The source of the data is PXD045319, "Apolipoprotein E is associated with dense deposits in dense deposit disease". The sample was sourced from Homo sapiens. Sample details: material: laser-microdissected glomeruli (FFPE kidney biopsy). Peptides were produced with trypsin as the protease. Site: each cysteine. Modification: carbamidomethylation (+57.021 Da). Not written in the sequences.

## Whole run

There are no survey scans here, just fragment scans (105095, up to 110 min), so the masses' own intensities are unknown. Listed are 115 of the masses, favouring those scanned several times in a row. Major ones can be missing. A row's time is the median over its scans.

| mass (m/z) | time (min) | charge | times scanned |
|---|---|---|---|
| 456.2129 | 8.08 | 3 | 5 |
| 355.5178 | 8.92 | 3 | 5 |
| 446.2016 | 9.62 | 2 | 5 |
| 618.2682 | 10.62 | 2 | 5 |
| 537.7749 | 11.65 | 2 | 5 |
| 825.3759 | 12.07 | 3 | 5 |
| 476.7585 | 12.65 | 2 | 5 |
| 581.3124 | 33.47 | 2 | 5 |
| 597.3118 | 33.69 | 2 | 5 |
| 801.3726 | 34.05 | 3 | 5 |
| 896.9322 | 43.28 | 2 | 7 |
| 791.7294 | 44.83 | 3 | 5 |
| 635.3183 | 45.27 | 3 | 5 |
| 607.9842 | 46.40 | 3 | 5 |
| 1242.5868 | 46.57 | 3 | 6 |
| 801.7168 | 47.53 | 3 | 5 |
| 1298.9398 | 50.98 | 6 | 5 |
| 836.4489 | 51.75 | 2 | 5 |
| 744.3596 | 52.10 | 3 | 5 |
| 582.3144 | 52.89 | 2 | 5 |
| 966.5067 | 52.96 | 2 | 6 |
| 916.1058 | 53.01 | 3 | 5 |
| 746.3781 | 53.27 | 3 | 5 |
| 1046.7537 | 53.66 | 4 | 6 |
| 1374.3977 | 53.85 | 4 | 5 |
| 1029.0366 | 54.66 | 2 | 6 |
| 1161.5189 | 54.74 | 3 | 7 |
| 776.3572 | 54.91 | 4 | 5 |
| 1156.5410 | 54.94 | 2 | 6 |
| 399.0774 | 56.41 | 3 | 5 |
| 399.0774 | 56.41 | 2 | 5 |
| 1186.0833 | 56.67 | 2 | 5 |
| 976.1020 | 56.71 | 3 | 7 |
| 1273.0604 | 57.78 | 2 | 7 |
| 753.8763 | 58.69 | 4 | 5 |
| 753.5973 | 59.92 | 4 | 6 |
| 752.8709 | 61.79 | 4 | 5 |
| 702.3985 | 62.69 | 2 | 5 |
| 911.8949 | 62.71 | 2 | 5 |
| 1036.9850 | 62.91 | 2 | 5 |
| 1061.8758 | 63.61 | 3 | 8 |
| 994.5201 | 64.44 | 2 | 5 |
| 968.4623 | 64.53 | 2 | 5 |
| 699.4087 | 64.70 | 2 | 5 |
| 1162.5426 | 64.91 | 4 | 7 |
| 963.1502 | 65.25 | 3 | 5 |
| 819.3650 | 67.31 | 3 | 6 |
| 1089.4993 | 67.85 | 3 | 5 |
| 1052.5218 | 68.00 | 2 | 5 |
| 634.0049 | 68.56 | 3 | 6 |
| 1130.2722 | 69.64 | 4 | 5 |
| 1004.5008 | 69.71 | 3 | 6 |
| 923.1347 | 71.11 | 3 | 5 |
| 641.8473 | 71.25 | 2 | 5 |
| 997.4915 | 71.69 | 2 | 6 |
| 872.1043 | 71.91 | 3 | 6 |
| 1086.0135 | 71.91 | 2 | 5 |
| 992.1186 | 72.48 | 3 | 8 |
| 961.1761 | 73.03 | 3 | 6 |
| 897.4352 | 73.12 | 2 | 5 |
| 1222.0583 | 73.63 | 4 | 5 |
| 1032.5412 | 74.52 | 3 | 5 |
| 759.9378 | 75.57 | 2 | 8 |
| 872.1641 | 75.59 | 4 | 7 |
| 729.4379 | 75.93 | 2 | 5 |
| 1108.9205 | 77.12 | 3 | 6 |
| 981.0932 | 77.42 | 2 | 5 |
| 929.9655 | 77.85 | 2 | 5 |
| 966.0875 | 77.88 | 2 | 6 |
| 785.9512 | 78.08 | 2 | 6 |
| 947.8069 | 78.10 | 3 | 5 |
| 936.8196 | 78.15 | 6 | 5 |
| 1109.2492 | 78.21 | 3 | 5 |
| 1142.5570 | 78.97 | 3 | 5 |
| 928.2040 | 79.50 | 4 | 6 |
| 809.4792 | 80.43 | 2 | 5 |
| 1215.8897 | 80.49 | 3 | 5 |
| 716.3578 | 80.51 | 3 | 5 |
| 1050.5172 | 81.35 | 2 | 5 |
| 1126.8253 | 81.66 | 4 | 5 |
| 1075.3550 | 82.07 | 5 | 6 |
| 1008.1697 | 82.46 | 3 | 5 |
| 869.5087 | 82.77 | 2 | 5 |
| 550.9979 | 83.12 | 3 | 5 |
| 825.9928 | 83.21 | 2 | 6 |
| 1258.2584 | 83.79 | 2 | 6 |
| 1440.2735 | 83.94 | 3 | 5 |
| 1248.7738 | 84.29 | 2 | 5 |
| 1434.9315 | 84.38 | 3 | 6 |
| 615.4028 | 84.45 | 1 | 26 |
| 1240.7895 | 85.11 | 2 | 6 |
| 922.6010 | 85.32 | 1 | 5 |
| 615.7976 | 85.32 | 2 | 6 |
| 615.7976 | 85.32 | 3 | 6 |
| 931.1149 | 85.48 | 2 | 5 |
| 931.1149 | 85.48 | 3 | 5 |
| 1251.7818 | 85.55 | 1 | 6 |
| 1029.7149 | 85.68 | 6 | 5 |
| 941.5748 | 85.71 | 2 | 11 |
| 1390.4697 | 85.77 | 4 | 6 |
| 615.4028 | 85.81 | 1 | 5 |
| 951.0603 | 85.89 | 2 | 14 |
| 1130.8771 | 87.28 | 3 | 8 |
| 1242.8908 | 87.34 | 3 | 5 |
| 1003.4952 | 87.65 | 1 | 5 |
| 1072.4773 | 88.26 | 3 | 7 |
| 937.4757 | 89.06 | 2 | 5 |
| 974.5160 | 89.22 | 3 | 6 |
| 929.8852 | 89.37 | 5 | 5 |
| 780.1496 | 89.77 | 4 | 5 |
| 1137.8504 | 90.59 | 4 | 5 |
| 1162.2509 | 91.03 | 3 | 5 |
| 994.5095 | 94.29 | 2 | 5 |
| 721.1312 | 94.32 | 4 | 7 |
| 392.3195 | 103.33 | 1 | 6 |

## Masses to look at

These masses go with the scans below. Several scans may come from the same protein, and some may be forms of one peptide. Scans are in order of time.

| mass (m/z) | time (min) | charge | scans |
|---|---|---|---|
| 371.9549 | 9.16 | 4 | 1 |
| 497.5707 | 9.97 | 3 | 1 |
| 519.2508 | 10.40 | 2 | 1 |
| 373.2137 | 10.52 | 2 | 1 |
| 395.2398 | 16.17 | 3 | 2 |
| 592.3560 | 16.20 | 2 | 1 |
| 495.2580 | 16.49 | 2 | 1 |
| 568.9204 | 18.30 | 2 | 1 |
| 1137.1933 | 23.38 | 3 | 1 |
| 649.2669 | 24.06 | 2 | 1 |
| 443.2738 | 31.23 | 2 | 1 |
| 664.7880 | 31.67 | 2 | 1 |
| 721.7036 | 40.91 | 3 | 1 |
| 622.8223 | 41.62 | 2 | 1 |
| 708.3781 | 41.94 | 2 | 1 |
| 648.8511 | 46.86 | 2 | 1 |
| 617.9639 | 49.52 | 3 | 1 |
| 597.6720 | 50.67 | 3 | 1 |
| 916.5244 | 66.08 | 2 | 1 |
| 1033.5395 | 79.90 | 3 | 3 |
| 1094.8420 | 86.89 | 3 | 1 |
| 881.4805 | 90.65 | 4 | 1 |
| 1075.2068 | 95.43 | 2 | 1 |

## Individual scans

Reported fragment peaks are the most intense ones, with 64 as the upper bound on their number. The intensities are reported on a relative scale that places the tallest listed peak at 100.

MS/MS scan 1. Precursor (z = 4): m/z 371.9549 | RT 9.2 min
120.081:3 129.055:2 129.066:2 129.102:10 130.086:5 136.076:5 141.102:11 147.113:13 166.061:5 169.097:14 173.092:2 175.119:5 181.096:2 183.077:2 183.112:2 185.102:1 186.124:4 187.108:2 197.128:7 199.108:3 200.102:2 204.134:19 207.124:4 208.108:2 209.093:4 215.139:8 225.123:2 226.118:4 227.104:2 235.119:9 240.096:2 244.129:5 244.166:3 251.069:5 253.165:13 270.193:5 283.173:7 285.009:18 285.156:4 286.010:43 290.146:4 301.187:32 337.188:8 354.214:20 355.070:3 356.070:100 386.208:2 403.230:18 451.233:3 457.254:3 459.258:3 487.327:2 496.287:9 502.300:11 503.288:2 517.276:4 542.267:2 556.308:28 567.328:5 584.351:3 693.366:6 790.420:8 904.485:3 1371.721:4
Explained peaks:
| m/z | ion |
|---|---|
| 147.113 | y1 |
| 244.166 | y2 |
| 301.187 | y3 |
| 459.258 | y5 |
| 556.308 | y6 |
| 693.366 | y7 |
| 790.420 | y8 |
| 1371.721 | y13 |
| 270.193 | b2 |
| 496.287 | b4 |
| 567.328 | b5 |
| 129.102 | y1-H2O |
| 130.086 | y1-NH3 |
| 354.214 | y4-H2O |
| 451.233 | y9-NH3++ |
| 253.165 | b2-NH3 |
| 175.119 | b3-H2O++ |
| 226.118 | int. AGP |
Suggested sequence: LRPEAQPHPSAGPK (0.99)
Protein: Tight junction protein 1 (TJP1, Q07157)

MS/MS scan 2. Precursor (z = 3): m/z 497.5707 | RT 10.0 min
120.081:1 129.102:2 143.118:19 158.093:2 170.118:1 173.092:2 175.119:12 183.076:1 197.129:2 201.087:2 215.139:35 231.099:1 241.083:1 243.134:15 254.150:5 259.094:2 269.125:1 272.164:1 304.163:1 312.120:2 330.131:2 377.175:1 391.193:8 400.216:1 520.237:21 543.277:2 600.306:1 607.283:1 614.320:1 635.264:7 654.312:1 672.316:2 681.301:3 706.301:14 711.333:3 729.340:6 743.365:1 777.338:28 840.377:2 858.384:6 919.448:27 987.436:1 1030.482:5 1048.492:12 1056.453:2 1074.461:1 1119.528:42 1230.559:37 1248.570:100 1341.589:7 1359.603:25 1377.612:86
Explained peaks:
| m/z | ion |
|---|---|
| 175.119 | y1 |
| 304.163 | y2 |
| 391.193 | y3 |
| 520.237 | y4 |
| 635.264 | y5 |
| 706.301 | y6 |
| 777.338 | y7 |
| 919.448 | y8 |
| 1048.492 | y9 |
| 1119.528 | y10 |
| 1248.570 | y11 |
| 1377.612 | y12 |
| 243.134 | b2 |
| 158.093 | y1-NH3 |
| 1030.482 | y9-H2O |
| 1230.559 | y11-H2O |
| 1359.603 | y12-H2O |
| 215.139 | a2 |
| 173.092 | int. EA-CO |
| 183.076 | int. EA-H2O |
| 201.087 | int. EA |
| 231.099 | int. EE-CO |
| 241.083 | int. EE-H2O |
| 259.094 | int. EE |
| 312.120 | int. EEA-H2O |
| 330.131 | int. EEA |
Suggested sequence: LEEAEK(+14.02)AADESER (0.90)
Protein: Tropomyosin alpha-4 chain (TPM4, P67936) (or a close relative)

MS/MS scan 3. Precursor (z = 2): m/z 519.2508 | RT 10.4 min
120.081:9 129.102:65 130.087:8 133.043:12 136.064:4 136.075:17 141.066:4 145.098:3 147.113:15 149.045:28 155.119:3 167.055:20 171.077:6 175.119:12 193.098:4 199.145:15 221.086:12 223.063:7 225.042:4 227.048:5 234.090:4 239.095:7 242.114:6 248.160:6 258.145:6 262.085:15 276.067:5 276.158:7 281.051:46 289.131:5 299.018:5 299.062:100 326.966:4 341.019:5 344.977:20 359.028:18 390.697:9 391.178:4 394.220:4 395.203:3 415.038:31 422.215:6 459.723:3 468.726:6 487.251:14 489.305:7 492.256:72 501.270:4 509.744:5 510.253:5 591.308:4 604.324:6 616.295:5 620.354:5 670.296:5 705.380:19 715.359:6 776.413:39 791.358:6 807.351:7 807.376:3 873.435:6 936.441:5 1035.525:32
Explained peaks:
| m/z | ion |
|---|---|
| 147.113 | y1 |
| 248.160 | y2 |
| 489.305 | y4 |
| 604.324 | y5 |
| 705.380 | y6 |
| 776.413 | y7 |
| 936.441 | y8 |
| 468.726 | y8++ |
| 262.085 | b2 |
| 129.102 | y1-H2O |
| 130.087 | y1-NH3 |
| 459.723 | y8-H2O++ |
| 234.090 | a2 |
| 133.043 | C(cam) immonium |
Suggested sequence: TCATDLQTK (0.99)
Protein: 3'(2'),5'-bisphosphate nucleotidase 1 (BPNT1, O95861)

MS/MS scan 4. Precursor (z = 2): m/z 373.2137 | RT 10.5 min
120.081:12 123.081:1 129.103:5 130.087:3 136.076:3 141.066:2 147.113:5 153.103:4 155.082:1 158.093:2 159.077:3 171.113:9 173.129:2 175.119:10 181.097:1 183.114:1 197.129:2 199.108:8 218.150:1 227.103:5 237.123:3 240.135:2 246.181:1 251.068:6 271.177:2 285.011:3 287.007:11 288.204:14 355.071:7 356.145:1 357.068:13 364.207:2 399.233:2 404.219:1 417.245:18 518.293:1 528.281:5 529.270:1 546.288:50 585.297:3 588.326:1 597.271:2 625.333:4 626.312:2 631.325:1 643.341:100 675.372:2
Explained peaks:
| m/z | ion |
|---|---|
| 147.113 | y1 |
| 218.150 | y2 |
| 404.219 | y4 |
| 546.288 | y6 |
| 271.177 | b3 |
| 399.233 | b5 |
| 528.281 | b6 |
| 129.103 | y1-H2O |
| 130.087 | y1-NH3 |
| 529.270 | y6-NH3 |
| 183.114 | b2-NH3 |
| 364.207 | p-H2O++ |
Suggested sequence: KAAAGEAK (0.98)
Protein: Ribosome-binding protein 1 (RRBP1, Q9P2E9)

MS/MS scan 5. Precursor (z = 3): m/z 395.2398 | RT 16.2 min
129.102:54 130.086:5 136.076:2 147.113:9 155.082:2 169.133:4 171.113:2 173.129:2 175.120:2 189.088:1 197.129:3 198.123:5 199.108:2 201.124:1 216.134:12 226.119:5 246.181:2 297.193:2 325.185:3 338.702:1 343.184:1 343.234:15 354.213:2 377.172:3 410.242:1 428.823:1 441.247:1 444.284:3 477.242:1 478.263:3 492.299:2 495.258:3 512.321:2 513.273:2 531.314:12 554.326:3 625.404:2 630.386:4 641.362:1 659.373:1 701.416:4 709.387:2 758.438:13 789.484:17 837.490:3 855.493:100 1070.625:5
Explained peaks:
| m/z | ion |
|---|---|
| 147.113 | y1 |
| 246.181 | y2 |
| 343.234 | y3 |
| 444.284 | y4 |
| 531.314 | y5 |
| 630.386 | y6 |
| 701.416 | y7 |
| 758.438 | y8 |
| 855.493 | y9 |
| 492.299 | y10++ |
| 1070.625 | y11 |
| 201.124 | b2 |
| 554.326 | b6 |
| 129.102 | y1-H2O |
| 130.086 | y1-NH3 |
| 837.490 | y9-H2O |
| 173.129 | a2 |
| 155.082 | int. PG |
| 169.133 | int. PV-CO |
| 171.113 | int. AV |
| 189.088 | int. ST |
| 197.129 | int. PV |
| 198.123 | int. SK-H2O |
| 199.108 | int. TP |
| 216.134 | int. SK |
| 226.119 | int. PGA |
| 325.185 | int. PGAV |
| 354.213 | int. KPGA |
Suggested sequence: ISKPGAVSTPVK (0.99)
Protein: Tight junction protein 1 (TJP1, Q07157)

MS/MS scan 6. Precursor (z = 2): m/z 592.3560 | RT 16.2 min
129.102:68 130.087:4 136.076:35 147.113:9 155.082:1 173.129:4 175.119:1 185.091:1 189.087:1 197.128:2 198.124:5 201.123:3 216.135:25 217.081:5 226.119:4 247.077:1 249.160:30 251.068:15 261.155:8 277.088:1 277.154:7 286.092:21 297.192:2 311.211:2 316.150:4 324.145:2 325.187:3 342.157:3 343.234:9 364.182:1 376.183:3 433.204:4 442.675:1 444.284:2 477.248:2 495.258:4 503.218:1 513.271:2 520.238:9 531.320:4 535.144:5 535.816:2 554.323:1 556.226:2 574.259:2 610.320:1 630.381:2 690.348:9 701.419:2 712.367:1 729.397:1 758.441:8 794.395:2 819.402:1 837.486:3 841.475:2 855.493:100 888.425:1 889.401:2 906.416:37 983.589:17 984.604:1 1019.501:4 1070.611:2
The same neutral mass as scan 5, in a different charge state and at about the same time. Recurring here: scan 5's y3, y4, y5, y6, y7, y8, y9 and y11.
Explained peaks:
| m/z | ion |
|---|---|
| 147.113 | y1 |
| 343.234 | y3 |
| 444.284 | y4 |
| 531.320 | y5 |
| 630.381 | y6 |
| 701.419 | y7 |
| 758.441 | y8 |
| 855.493 | y9 |
| 983.589 | y10 |
| 1070.611 | y11 |
| 535.816 | y11++ |
| 201.123 | b2 |
| 554.323 | b6 |
| 841.475 | b9 |
| 129.102 | y1-H2O |
| 130.087 | y1-NH3 |
| 837.486 | y9-H2O |
| 311.211 | b3-H2O |
| 173.129 | a2 |
| 226.119 | int. PGA |
| 325.187 | int. PGAV |
| 513.271 | int. PGAVST |
Suggested sequence: ISKPGAVSTPVK (0.99)
Protein: Tight junction protein 1 (TJP1, Q07157)
Probably mixed in: YLSEVASGDNK (2+, m/z 591.79): y2 261.155, b2 277.154, y3 376.183, y4 433.204, y5 520.238, y9 906.416, y10 1019.501

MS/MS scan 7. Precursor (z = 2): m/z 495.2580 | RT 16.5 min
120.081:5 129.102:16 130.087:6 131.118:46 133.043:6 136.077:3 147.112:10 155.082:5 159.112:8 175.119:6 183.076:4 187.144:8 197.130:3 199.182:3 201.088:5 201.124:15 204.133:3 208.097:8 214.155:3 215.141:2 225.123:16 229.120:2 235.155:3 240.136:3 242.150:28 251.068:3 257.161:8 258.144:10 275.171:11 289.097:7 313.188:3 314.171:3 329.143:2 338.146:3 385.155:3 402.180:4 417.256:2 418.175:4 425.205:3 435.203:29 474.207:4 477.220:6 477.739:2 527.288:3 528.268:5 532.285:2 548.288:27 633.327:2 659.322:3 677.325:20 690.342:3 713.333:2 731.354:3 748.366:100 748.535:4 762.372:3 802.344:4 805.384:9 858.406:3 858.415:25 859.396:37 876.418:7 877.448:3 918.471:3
Explained peaks:
| m/z | ion |
|---|---|
| 147.112 | y1 |
| 275.171 | y2 |
| 435.203 | y3 |
| 548.288 | y4 |
| 677.325 | y5 |
| 748.366 | y6 |
| 876.418 | y7 |
| 242.150 | b2 |
| 313.188 | b3 |
| 129.102 | y1-H2O |
| 130.087 | y1-NH3 |
| 257.161 | y2-H2O |
| 258.144 | y2-NH3 |
| 418.175 | y3-NH3 |
| 659.322 | y5-H2O |
| 858.415 | y7-H2O |
| 859.396 | y7-NH3 |
| 225.123 | b2-NH3 |
| 425.205 | b4-NH3 |
| 214.155 | a2 |
| 183.076 | int. AE-H2O |
| 201.088 | int. AE |
| 289.097 | int. CQ |
| 314.171 | int. AEL |
| 329.143 | int. QAE |
| 402.180 | int. LCQ |
| 133.043 | C(cam) immonium |
Suggested sequence: LQAELCQK (0.99)
Protein: Solute carrier organic anion transporter family member 2A1 (SLCO2A1, Q92959)

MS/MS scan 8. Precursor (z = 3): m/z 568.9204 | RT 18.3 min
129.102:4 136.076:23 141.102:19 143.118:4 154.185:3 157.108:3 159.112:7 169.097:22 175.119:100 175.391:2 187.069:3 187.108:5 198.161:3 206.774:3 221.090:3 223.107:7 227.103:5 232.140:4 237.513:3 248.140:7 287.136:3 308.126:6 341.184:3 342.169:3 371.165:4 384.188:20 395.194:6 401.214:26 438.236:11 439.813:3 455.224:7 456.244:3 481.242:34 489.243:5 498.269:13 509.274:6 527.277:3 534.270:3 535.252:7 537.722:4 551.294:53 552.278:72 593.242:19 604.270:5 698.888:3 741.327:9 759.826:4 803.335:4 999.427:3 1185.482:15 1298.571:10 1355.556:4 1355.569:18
Explained peaks: -
Suggested sequence: no confident match

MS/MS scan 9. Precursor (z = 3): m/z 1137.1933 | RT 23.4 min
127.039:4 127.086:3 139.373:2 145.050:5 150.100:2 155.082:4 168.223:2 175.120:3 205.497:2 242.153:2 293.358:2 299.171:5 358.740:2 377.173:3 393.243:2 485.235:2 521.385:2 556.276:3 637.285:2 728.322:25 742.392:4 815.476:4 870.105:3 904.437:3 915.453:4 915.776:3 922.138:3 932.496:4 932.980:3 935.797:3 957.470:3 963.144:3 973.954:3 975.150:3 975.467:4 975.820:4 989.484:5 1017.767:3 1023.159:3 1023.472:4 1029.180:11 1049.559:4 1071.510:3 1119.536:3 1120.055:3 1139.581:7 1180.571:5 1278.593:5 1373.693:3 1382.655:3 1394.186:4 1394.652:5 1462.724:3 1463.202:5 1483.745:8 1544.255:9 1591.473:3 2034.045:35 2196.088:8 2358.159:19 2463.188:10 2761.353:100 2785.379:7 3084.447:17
Explained peaks: -
Suggested sequence: no confident match

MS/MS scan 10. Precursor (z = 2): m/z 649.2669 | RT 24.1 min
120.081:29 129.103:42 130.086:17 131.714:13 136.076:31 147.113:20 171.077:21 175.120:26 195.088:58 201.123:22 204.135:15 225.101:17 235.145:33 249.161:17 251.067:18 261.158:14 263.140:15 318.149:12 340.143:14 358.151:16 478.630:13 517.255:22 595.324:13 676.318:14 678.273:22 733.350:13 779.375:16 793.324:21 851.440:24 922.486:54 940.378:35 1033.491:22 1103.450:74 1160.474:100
Explained peaks:
| m/z | ion |
|---|---|
| 147.113 | y1 |
| 793.324 | y7 |
| 940.378 | y8 |
| 1103.450 | y9 |
| 1160.474 | y10 |
| 195.088 | b2 |
| 358.151 | b3 |
| 129.103 | y1-H2O |
| 130.086 | y1-NH3 |
| 340.143 | b3-H2O |
| 120.081 | F immonium |
| 136.076 | Y immonium |
Suggested sequence: HGYFGANCDT(+27.99)K (0.85); or anything else (0.15)
Protein: Scavenger receptor class F member 2 (SCARF2, Q96GP6)

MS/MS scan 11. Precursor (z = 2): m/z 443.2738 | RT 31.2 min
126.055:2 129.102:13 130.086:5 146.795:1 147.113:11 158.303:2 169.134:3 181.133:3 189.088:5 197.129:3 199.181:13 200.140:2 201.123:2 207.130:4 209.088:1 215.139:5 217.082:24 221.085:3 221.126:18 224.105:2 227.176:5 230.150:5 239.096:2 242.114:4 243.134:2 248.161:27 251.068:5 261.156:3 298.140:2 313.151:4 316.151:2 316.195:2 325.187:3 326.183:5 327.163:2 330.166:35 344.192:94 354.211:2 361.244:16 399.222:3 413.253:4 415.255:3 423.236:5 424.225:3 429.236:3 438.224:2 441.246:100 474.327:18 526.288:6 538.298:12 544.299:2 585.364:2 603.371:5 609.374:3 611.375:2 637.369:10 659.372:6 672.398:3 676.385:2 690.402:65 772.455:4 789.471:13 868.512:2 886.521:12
Explained peaks: -
Suggested sequence: unassigned

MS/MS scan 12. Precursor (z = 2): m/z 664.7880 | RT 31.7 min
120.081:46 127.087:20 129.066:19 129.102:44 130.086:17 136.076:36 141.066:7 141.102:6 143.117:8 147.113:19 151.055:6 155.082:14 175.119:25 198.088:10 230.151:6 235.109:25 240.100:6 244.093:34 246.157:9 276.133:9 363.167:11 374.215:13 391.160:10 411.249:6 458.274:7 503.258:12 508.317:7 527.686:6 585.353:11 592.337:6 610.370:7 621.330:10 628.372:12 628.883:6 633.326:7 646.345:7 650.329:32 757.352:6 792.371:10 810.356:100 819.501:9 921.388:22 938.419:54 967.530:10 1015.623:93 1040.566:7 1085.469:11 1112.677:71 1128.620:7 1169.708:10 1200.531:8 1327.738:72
Explained peaks:
| m/z | ion |
|---|---|
| 175.119 | y1 |
| 246.157 | y2 |
| 374.215 | y3 |
| 503.258 | y4 |
| 650.329 | y5 |
| 810.356 | y6 |
| 938.419 | y7 |
| 1085.469 | y8 |
| 129.066 | b2 |
| 244.093 | b3 |
| 391.160 | b4 |
| 921.388 | y7-NH3 |
| 363.167 | a4 |
| 120.081 | F immonium |
Suggested sequence: GADFQCFQ(+0.98)QAR (0.95)
Protein: Collagen alpha-1(XVIII) chain (COL18A1, P39060)

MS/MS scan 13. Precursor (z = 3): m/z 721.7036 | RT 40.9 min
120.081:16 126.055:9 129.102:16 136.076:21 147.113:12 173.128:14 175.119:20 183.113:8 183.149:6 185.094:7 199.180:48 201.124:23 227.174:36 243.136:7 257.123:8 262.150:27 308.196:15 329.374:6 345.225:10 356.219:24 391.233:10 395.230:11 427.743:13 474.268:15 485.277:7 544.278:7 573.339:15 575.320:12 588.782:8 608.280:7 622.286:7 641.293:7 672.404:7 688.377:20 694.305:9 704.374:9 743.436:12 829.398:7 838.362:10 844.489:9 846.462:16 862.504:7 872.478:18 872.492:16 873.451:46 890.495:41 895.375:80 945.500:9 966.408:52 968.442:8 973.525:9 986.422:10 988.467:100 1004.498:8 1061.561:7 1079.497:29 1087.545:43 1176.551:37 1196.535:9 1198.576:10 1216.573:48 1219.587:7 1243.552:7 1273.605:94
Explained peaks:
| m/z | ion |
|---|---|
| 175.119 | y1 |
| 262.150 | y2 |
| 694.305 | y6 |
| 838.362 | y8 |
| 895.375 | y9 |
| 966.408 | y10 |
| 1079.497 | y11 |
| 1176.551 | y12 |
| 588.782 | y12++ |
| 1273.605 | y13 |
| 395.230 | b4 |
| 890.495 | b9 |
| 474.268 | b5-H2O |
| 872.492 | b9-H2O |
| 862.504 | a9 |
| 308.196 | int. PPL |
| 391.233 | int. PPPV |
| 575.320 | int. P(+15.99)APPPV |
Suggested sequence: LP(+15.99)APPPVTTPPLAGGSSTEDSR (0.15); or LPAP(+15.99)PPVTTPPLAGGSSTEDSR (0.15); or LPAPP(+15.99)PVTTPPLAGGSSTEDSR (0.05); or anything else (0.65)
Protein: Collagen alpha-1(XVIII) chain (COL18A1, P39060), if the peptide is right

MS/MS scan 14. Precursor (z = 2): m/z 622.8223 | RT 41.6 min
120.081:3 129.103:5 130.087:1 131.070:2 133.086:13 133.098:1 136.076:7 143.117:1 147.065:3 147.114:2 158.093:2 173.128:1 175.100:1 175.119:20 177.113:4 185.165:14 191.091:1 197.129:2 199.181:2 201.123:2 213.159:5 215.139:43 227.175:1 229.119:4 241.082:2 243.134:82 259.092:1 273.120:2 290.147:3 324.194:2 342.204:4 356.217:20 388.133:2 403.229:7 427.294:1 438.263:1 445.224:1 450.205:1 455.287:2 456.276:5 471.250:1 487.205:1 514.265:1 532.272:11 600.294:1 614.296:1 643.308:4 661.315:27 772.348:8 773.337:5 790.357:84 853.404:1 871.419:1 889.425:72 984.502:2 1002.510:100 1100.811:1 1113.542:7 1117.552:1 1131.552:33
Explained peaks:
| m/z | ion |
|---|---|
| 175.119 | y1 |
| 290.147 | y2 |
| 403.229 | y3 |
| 532.272 | y4 |
| 661.315 | y5 |
| 790.357 | y6 |
| 889.425 | y7 |
| 1002.510 | y8 |
| 1131.552 | y9 |
| 243.134 | b2 |
| 356.217 | b3 |
| 455.287 | b4 |
| 158.093 | y1-NH3 |
| 273.120 | y2-NH3 |
| 514.265 | y4-H2O |
| 643.308 | y5-H2O |
| 772.348 | y6-H2O |
| 773.337 | y6-NH3 |
| 871.419 | y7-H2O |
| 984.502 | y8-H2O |
| 1113.542 | y9-H2O |
| 438.263 | b4-NH3 |
| 215.139 | a2 |
| 427.294 | a4 |
| 185.165 | int. LV-CO |
| 201.123 | int. VE-CO |
| 213.159 | int. LV |
| 229.119 | int. VE |
| 241.082 | int. EE-H2O |
| 259.092 | int. EE |
| 342.204 | int. Q(+0.98)LV |
| 388.133 | int. EEE |
| 487.205 | int. VEEE |
Suggested sequence: IQ(+0.98)LVEEELDR (0.99)
Protein: Tropomyosin alpha-4 chain (TPM4, P67936) (or a close relative)

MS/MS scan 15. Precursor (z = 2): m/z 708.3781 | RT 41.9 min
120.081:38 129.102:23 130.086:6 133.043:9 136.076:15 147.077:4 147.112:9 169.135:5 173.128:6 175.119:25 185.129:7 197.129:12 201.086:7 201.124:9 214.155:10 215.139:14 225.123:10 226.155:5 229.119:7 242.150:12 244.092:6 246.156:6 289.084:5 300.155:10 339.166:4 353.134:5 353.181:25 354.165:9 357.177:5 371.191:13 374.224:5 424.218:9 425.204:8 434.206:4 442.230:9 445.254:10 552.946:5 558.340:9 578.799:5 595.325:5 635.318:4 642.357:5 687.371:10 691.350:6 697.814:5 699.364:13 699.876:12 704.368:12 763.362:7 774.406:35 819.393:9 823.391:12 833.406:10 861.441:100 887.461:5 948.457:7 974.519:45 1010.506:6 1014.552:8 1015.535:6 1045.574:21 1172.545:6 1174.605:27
Explained peaks:
| m/z | ion |
|---|---|
| 175.119 | y1 |
| 246.156 | y2 |
| 445.254 | y4 |
| 558.340 | y5 |
| 687.371 | y6 |
| 774.406 | y7 |
| 861.441 | y8 |
| 974.519 | y9 |
| 1045.574 | y10 |
| 1174.605 | y11 |
| 242.150 | b2 |
| 371.191 | b3 |
| 442.230 | b4 |
| 642.357 | b6 |
| 578.799 | y11-H2O++ |
| 225.123 | b2-NH3 |
| 353.181 | b3-H2O |
| 354.165 | b3-NH3 |
| 424.218 | b4-H2O |
| 425.204 | b4-NH3 |
| 214.155 | a2 |
| 699.364 | p-H2O++ |
| 699.876 | p-NH3++ |
| 173.128 | int. LS-CO |
| 185.129 | int. AL |
| 201.086 | int. Q(+0.98)A |
| 201.124 | int. LS |
Suggested sequence: QLQ(+0.98)ALSSELAQAR (0.98)
Protein: Radixin (RDX, P35241)

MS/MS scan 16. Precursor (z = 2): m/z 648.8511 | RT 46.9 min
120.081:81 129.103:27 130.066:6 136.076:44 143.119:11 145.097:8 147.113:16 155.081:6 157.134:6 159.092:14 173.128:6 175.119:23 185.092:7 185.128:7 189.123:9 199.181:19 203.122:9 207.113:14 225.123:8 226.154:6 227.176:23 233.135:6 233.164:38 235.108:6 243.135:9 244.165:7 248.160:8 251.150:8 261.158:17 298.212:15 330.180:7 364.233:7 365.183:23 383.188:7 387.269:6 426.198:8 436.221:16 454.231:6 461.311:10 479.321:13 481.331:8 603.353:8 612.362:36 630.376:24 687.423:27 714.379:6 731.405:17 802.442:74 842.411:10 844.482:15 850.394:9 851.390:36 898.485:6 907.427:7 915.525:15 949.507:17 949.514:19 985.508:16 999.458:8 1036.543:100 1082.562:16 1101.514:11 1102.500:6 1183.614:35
Explained peaks:
| m/z | ion |
|---|---|
| 175.119 | y1 |
| 387.269 | y3 |
| 687.423 | y6 |
| 802.442 | y7 |
| 949.507 | y8 |
| 1036.543 | y9 |
| 1183.614 | y10 |
| 261.158 | b2 |
| 330.180 | b3-H2O |
| 233.164 | a2 |
| 120.081 | F immonium |
Suggested sequence: IFSFDGKDVLR (0.99)
Protein: Collagen alpha-1(XVIII) chain (COL18A1, P39060)

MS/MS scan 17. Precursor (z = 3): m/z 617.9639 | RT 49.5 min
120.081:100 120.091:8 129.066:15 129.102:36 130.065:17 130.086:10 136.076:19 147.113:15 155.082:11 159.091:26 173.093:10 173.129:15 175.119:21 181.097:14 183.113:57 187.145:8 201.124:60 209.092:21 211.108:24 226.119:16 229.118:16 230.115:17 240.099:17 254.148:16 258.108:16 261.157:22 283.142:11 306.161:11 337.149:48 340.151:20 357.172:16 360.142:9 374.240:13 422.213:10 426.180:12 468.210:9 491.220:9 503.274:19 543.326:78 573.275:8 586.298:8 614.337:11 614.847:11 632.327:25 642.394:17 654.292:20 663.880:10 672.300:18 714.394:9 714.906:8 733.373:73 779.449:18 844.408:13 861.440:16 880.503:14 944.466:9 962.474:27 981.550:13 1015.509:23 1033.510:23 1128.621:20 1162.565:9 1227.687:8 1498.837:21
Explained peaks:
| m/z | ion |
|---|---|
| 147.113 | y1 |
| 261.157 | y2 |
| 374.240 | y3 |
| 503.274 | y4 |
| 632.327 | y5 |
| 733.373 | y6 |
| 861.440 | y7 |
| 962.474 | y8 |
| 1033.510 | y9 |
| 229.118 | b2 |
| 672.300 | b5 |
| 129.102 | y1-H2O |
| 130.086 | y1-NH3 |
| 844.408 | y7-NH3 |
| 422.213 | y7-H2O++ |
| 944.466 | y8-H2O |
| 1015.509 | y9-H2O |
| 1162.565 | y10-H2O |
| 211.108 | b2-H2O |
| 340.151 | b3-H2O |
| 468.210 | b4-H2O |
| 654.292 | b5-H2O |
| 201.124 | a2 |
| 155.082 | int. AT-H2O |
| 173.093 | int. AT |
| 230.115 | int. TQ |
| 240.099 | int. EQ-H2O |
| 258.108 | int. EQ |
| 360.142 | int. TEE |
| 120.081 | F immonium |
| 159.091 | W immonium |
Suggested sequence: EVEQWFATQTEELNK (0.99)
Protein: Keratin, type I cuticular Ha4 (KRT34, O76011) (or a close relative), a common contaminant
Probably mixed in: EPQATVVFTTHVPTLGR (3+, m/z 618.34): y1 175.119, y5 543.326, y6 642.394, y7 779.449, y8 880.503, y9 981.550, y10 1128.621, y11 1227.687, y14 1498.837

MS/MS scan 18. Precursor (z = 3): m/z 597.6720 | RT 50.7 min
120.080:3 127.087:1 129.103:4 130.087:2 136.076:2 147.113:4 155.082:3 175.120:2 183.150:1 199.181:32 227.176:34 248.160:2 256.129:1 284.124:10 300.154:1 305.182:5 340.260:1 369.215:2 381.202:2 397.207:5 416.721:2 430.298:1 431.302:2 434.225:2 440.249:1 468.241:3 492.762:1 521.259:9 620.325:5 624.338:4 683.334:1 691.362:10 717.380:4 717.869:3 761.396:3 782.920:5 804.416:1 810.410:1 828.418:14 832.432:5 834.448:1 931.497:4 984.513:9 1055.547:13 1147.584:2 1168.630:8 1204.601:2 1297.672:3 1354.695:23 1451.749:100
Explained peaks:
| m/z | ion |
|---|---|
| 147.113 | y1 |
| 248.160 | y2 |
| 305.182 | y3 |
| 434.225 | y4 |
| 521.259 | y5 |
| 620.325 | y6 |
| 691.362 | y7 |
| 828.418 | y8 |
| 984.513 | y9 |
| 492.762 | y9++ |
| 1055.547 | y10 |
| 1168.630 | y11 |
| 1297.672 | y12 |
| 1354.695 | y13 |
| 1451.749 | y14 |
| 782.920 | y15++ |
| 227.176 | b2 |
| 340.260 | b3 |
| 129.103 | y1-H2O |
| 130.087 | y1-NH3 |
| 810.410 | y8-H2O |
| 717.869 | y14-NH3++ |
| 199.181 | a2 |
| 127.087 | int. PG-CO |
| 155.082 | int. PG |
| 284.124 | int. PGE |
| 300.154 | int. GEL |
| 397.207 | int. LPGE |
| 624.338 | int. PGELAK(+27.99) |
Suggested sequence: LLLPGELAK(+27.99)HAVSEGTK (0.90)
Protein: Histone H2B type 1-H (H2BC9, Q93079) (or a close relative)

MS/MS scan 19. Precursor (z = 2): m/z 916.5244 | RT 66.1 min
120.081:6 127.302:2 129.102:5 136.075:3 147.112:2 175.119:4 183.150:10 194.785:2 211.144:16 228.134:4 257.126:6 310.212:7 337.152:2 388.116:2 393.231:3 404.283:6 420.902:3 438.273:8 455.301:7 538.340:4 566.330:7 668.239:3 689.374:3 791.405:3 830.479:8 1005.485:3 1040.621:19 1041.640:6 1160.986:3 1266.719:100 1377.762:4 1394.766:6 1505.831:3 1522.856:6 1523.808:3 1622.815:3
Explained peaks:
| m/z | ion |
|---|---|
| 175.119 | y1 |
| 393.231 | y3 |
| 830.479 | y7 |
| 1040.621 | y9 |
| 1266.719 | y11 |
| 1394.766 | y12 |
| 1522.856 | y13 |
| 211.144 | b2 |
| 310.212 | b3 |
| 438.273 | b4 |
| 566.330 | b5 |
| 1377.762 | y12-NH3 |
| 689.374 | y12-NH3++ |
| 1505.831 | y13-NH3 |
| 183.150 | a2 |
| 228.134 | int. VQ |
| 257.126 | int. QQ |
| 120.081 | F immonium |
Suggested sequence: PLVQQPEPLPIQVAFR (0.99)
Protein: Rho family-interacting cell polarization regulator 1 (RIPOR1, Q6ZS17)

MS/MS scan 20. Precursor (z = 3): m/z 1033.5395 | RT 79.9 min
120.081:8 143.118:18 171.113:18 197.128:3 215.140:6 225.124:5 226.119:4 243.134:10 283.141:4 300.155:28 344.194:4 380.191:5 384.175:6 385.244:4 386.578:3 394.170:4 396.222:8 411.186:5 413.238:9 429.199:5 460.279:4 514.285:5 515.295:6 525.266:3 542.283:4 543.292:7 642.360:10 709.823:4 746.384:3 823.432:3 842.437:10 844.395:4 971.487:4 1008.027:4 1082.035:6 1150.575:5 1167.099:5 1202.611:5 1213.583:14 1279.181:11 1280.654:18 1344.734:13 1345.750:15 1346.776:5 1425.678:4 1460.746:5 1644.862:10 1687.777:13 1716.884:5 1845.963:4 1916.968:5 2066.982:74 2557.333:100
Explained peaks:
| m/z | ion |
|---|---|
| 460.279 | y4 |
| 1345.750 | y12 |
| 1460.746 | y13 |
| 823.432 | y16++ |
| 1716.884 | y17 |
| 1008.027 | y20++ |
| 2557.333 | y26 |
| 1279.181 | y26++ |
| 171.113 | b2 |
| 300.155 | b3 |
| 413.238 | b4 |
| 542.283 | b5 |
| 143.118 | a2 |
| 385.244 | a4 |
| 514.285 | a5 |
| 215.140 | int. LE-CO |
| 225.124 | int. LE-H2O |
| 226.119 | int. PGA |
| 243.134 | int. LE |
| 283.141 | int. PGAG |
| 396.222 | int. PGAGL |
| 543.292 | int. PGAGLF |
| 120.081 | F immonium |
Suggested sequence: GLELEPGAGLFVAQAGGADPDKFQ(+0.98)GVIAELK (0.80); or anything else (0.20)
Protein: Collagen alpha-1(XVIII) chain (COL18A1, P39060), if the peptide is right

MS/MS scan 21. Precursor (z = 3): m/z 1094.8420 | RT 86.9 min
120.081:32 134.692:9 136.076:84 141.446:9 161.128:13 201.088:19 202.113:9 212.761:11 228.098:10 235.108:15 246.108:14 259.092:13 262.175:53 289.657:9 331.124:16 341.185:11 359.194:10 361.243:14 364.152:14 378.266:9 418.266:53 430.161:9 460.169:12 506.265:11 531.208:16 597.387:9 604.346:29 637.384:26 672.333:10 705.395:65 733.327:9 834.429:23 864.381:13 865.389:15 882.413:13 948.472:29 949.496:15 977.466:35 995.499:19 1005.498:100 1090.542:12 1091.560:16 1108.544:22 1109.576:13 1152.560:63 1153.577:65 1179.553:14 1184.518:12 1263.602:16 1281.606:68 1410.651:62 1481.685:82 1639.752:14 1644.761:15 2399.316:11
Explained peaks: -
Suggested sequence: no confident match

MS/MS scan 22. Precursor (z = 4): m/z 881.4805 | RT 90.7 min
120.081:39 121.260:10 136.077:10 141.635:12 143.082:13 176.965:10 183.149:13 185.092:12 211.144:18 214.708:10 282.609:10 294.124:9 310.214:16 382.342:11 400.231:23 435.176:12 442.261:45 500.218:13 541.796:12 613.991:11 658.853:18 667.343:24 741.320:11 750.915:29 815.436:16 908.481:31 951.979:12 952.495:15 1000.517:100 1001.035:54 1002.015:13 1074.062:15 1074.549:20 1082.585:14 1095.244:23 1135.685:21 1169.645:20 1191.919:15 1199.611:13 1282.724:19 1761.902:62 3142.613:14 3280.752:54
Explained peaks:
| m/z | ion |
|---|---|
| 400.231 | y4 |
| 1082.585 | y11 |
| 541.796 | y11++ |
| 1169.645 | y12 |
| 658.853 | y13++ |
| 750.915 | y15++ |
| 815.436 | y16++ |
| 908.481 | y17++ |
| 951.979 | y18++ |
| 1000.517 | y19++ |
| 667.343 | y19+++ |
| 1074.062 | y20++ |
| 143.082 | b2 |
| 310.214 | int. VPI |
| 500.218 | int. PSWE |
| 120.081 | F immonium |
Suggested sequence: AAVPIVNLKDELLFPSWEALFSGSEGPLK(+14.02)PGAR (0.30); or AAVPIVNLKDELLFPSWEALFSGSE(+14.02)GPLKPGAR (0.10); or anything else (0.60)
Protein: Collagen alpha-1(XVIII) chain (COL18A1, P39060), if the peptide is right

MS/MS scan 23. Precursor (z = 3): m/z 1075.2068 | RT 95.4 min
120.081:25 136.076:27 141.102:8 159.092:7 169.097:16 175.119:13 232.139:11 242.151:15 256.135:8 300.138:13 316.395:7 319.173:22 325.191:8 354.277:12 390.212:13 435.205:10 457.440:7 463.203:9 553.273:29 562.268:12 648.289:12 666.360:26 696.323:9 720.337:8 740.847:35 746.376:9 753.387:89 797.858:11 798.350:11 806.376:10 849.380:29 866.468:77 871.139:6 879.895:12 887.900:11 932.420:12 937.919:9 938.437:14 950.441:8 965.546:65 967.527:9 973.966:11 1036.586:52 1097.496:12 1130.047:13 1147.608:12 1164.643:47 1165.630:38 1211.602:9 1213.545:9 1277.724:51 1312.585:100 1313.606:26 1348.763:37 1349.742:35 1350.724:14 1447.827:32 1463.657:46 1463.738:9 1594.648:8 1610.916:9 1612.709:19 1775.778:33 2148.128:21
Explained peaks:
| m/z | ion |
|---|---|
| 175.119 | y1 |
| 232.139 | y2 |
| 319.173 | y3 |
| 390.212 | y4 |
| 553.273 | y5 |
| 666.360 | y6 |
| 753.387 | y7 |
| 866.468 | y8 |
| 965.546 | y9 |
| 1036.586 | y10 |
| 1164.643 | y11 |
| 1277.724 | y12 |
| 1348.763 | y13 |
| 1447.827 | y14 |
| 1610.916 | y15 |
| 1213.545 | b10 |
| 1147.608 | y11-NH3 |
| 141.102 | int. PA-CO |
| 169.097 | int. PA |
| 242.151 | int. QI |
| 300.138 | int. PAM |
| 463.203 | int. PAMY |
| 562.268 | int. PAMYV |
| 120.081 | F immonium |
| 136.076 | Y immonium |
Suggested sequence: MTQIMFEAFNTPAMYVAIQAVLSLYASGR (0.99)
Protein: Beta-actin-like protein 2 (ACTBL2, Q562R1)

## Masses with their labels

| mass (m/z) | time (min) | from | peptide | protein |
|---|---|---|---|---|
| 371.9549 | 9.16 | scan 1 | LRPEAQPHPSAGPK | TJP1 |
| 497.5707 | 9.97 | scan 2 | LEEAEK(+14.02)AADESER | TPM4 (or a close relative) |
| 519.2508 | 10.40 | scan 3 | TCATDLQTK | BPNT1 |
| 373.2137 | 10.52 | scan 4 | KAAAGEAK | RRBP1 |
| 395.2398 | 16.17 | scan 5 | ISKPGAVSTPVK | TJP1 |
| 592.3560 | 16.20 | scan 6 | ISKPGAVSTPVK | TJP1 |
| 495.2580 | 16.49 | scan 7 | LQAELCQK | SLCO2A1 |
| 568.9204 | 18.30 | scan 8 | not assigned | - |
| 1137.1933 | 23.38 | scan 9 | not assigned | - |
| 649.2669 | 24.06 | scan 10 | HGYFGANCDT(+27.99)K | SCARF2 |
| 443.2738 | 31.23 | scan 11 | not assigned | - |
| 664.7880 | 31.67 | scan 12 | GADFQCFQ(+0.98)QAR | COL18A1 |
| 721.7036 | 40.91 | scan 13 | LP(+15.99)APPPVTTPPLAGGSSTEDSR (only a guess) | COL18A1, if the peptide is right |
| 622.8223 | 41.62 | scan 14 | IQ(+0.98)LVEEELDR | TPM4 (or a close relative) |
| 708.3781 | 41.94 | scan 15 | QLQ(+0.98)ALSSELAQAR | RDX |
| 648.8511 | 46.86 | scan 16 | IFSFDGKDVLR | COL18A1 |
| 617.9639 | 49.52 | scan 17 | EVEQWFATQTEELNK | KRT34 (or a close relative), a contaminant |
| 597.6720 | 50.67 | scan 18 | LLLPGELAK(+27.99)HAVSEGTK | H2BC9 (or a close relative) |
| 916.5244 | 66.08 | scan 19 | PLVQQPEPLPIQVAFR | RIPOR1 |
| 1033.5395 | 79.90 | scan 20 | GLELEPGAGLFVAQAGGADPDKFQ(+0.98)GVIAELK (uncertain) | COL18A1, if the peptide is right |
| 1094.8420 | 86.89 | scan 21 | not assigned | - |
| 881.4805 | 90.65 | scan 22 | AAVPIVNLKDELLFPSWEALFSGSEGPLK(+14.02)PGAR (only a guess) | COL18A1, if the peptide is right |
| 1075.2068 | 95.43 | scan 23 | MTQIMFEAFNTPAMYVAIQAVLSLYASGR | ACTBL2 |

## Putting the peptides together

- Scans 1, 5 and 6: 2 peptides of Tight junction protein 1 (TJP1, Q07157). These scans cover residues 346-357 and 1171-1184 of its 1748 residues.
- Scans 2 and 14: 2 peptides of Tropomyosin alpha-4 chain (TPM4, P67936). These scans cover residues 56-65 and 77-89 of its 248 residues. Each could also come from a close relative.
- Scans 12 and 16: 2 peptides of Collagen alpha-1(XVIII) chain (COL18A1, P39060). These scans cover residues 1599-1609 and 1671-1681 of its 1754 residues. Scans 13, 20 and 22 may belong here too.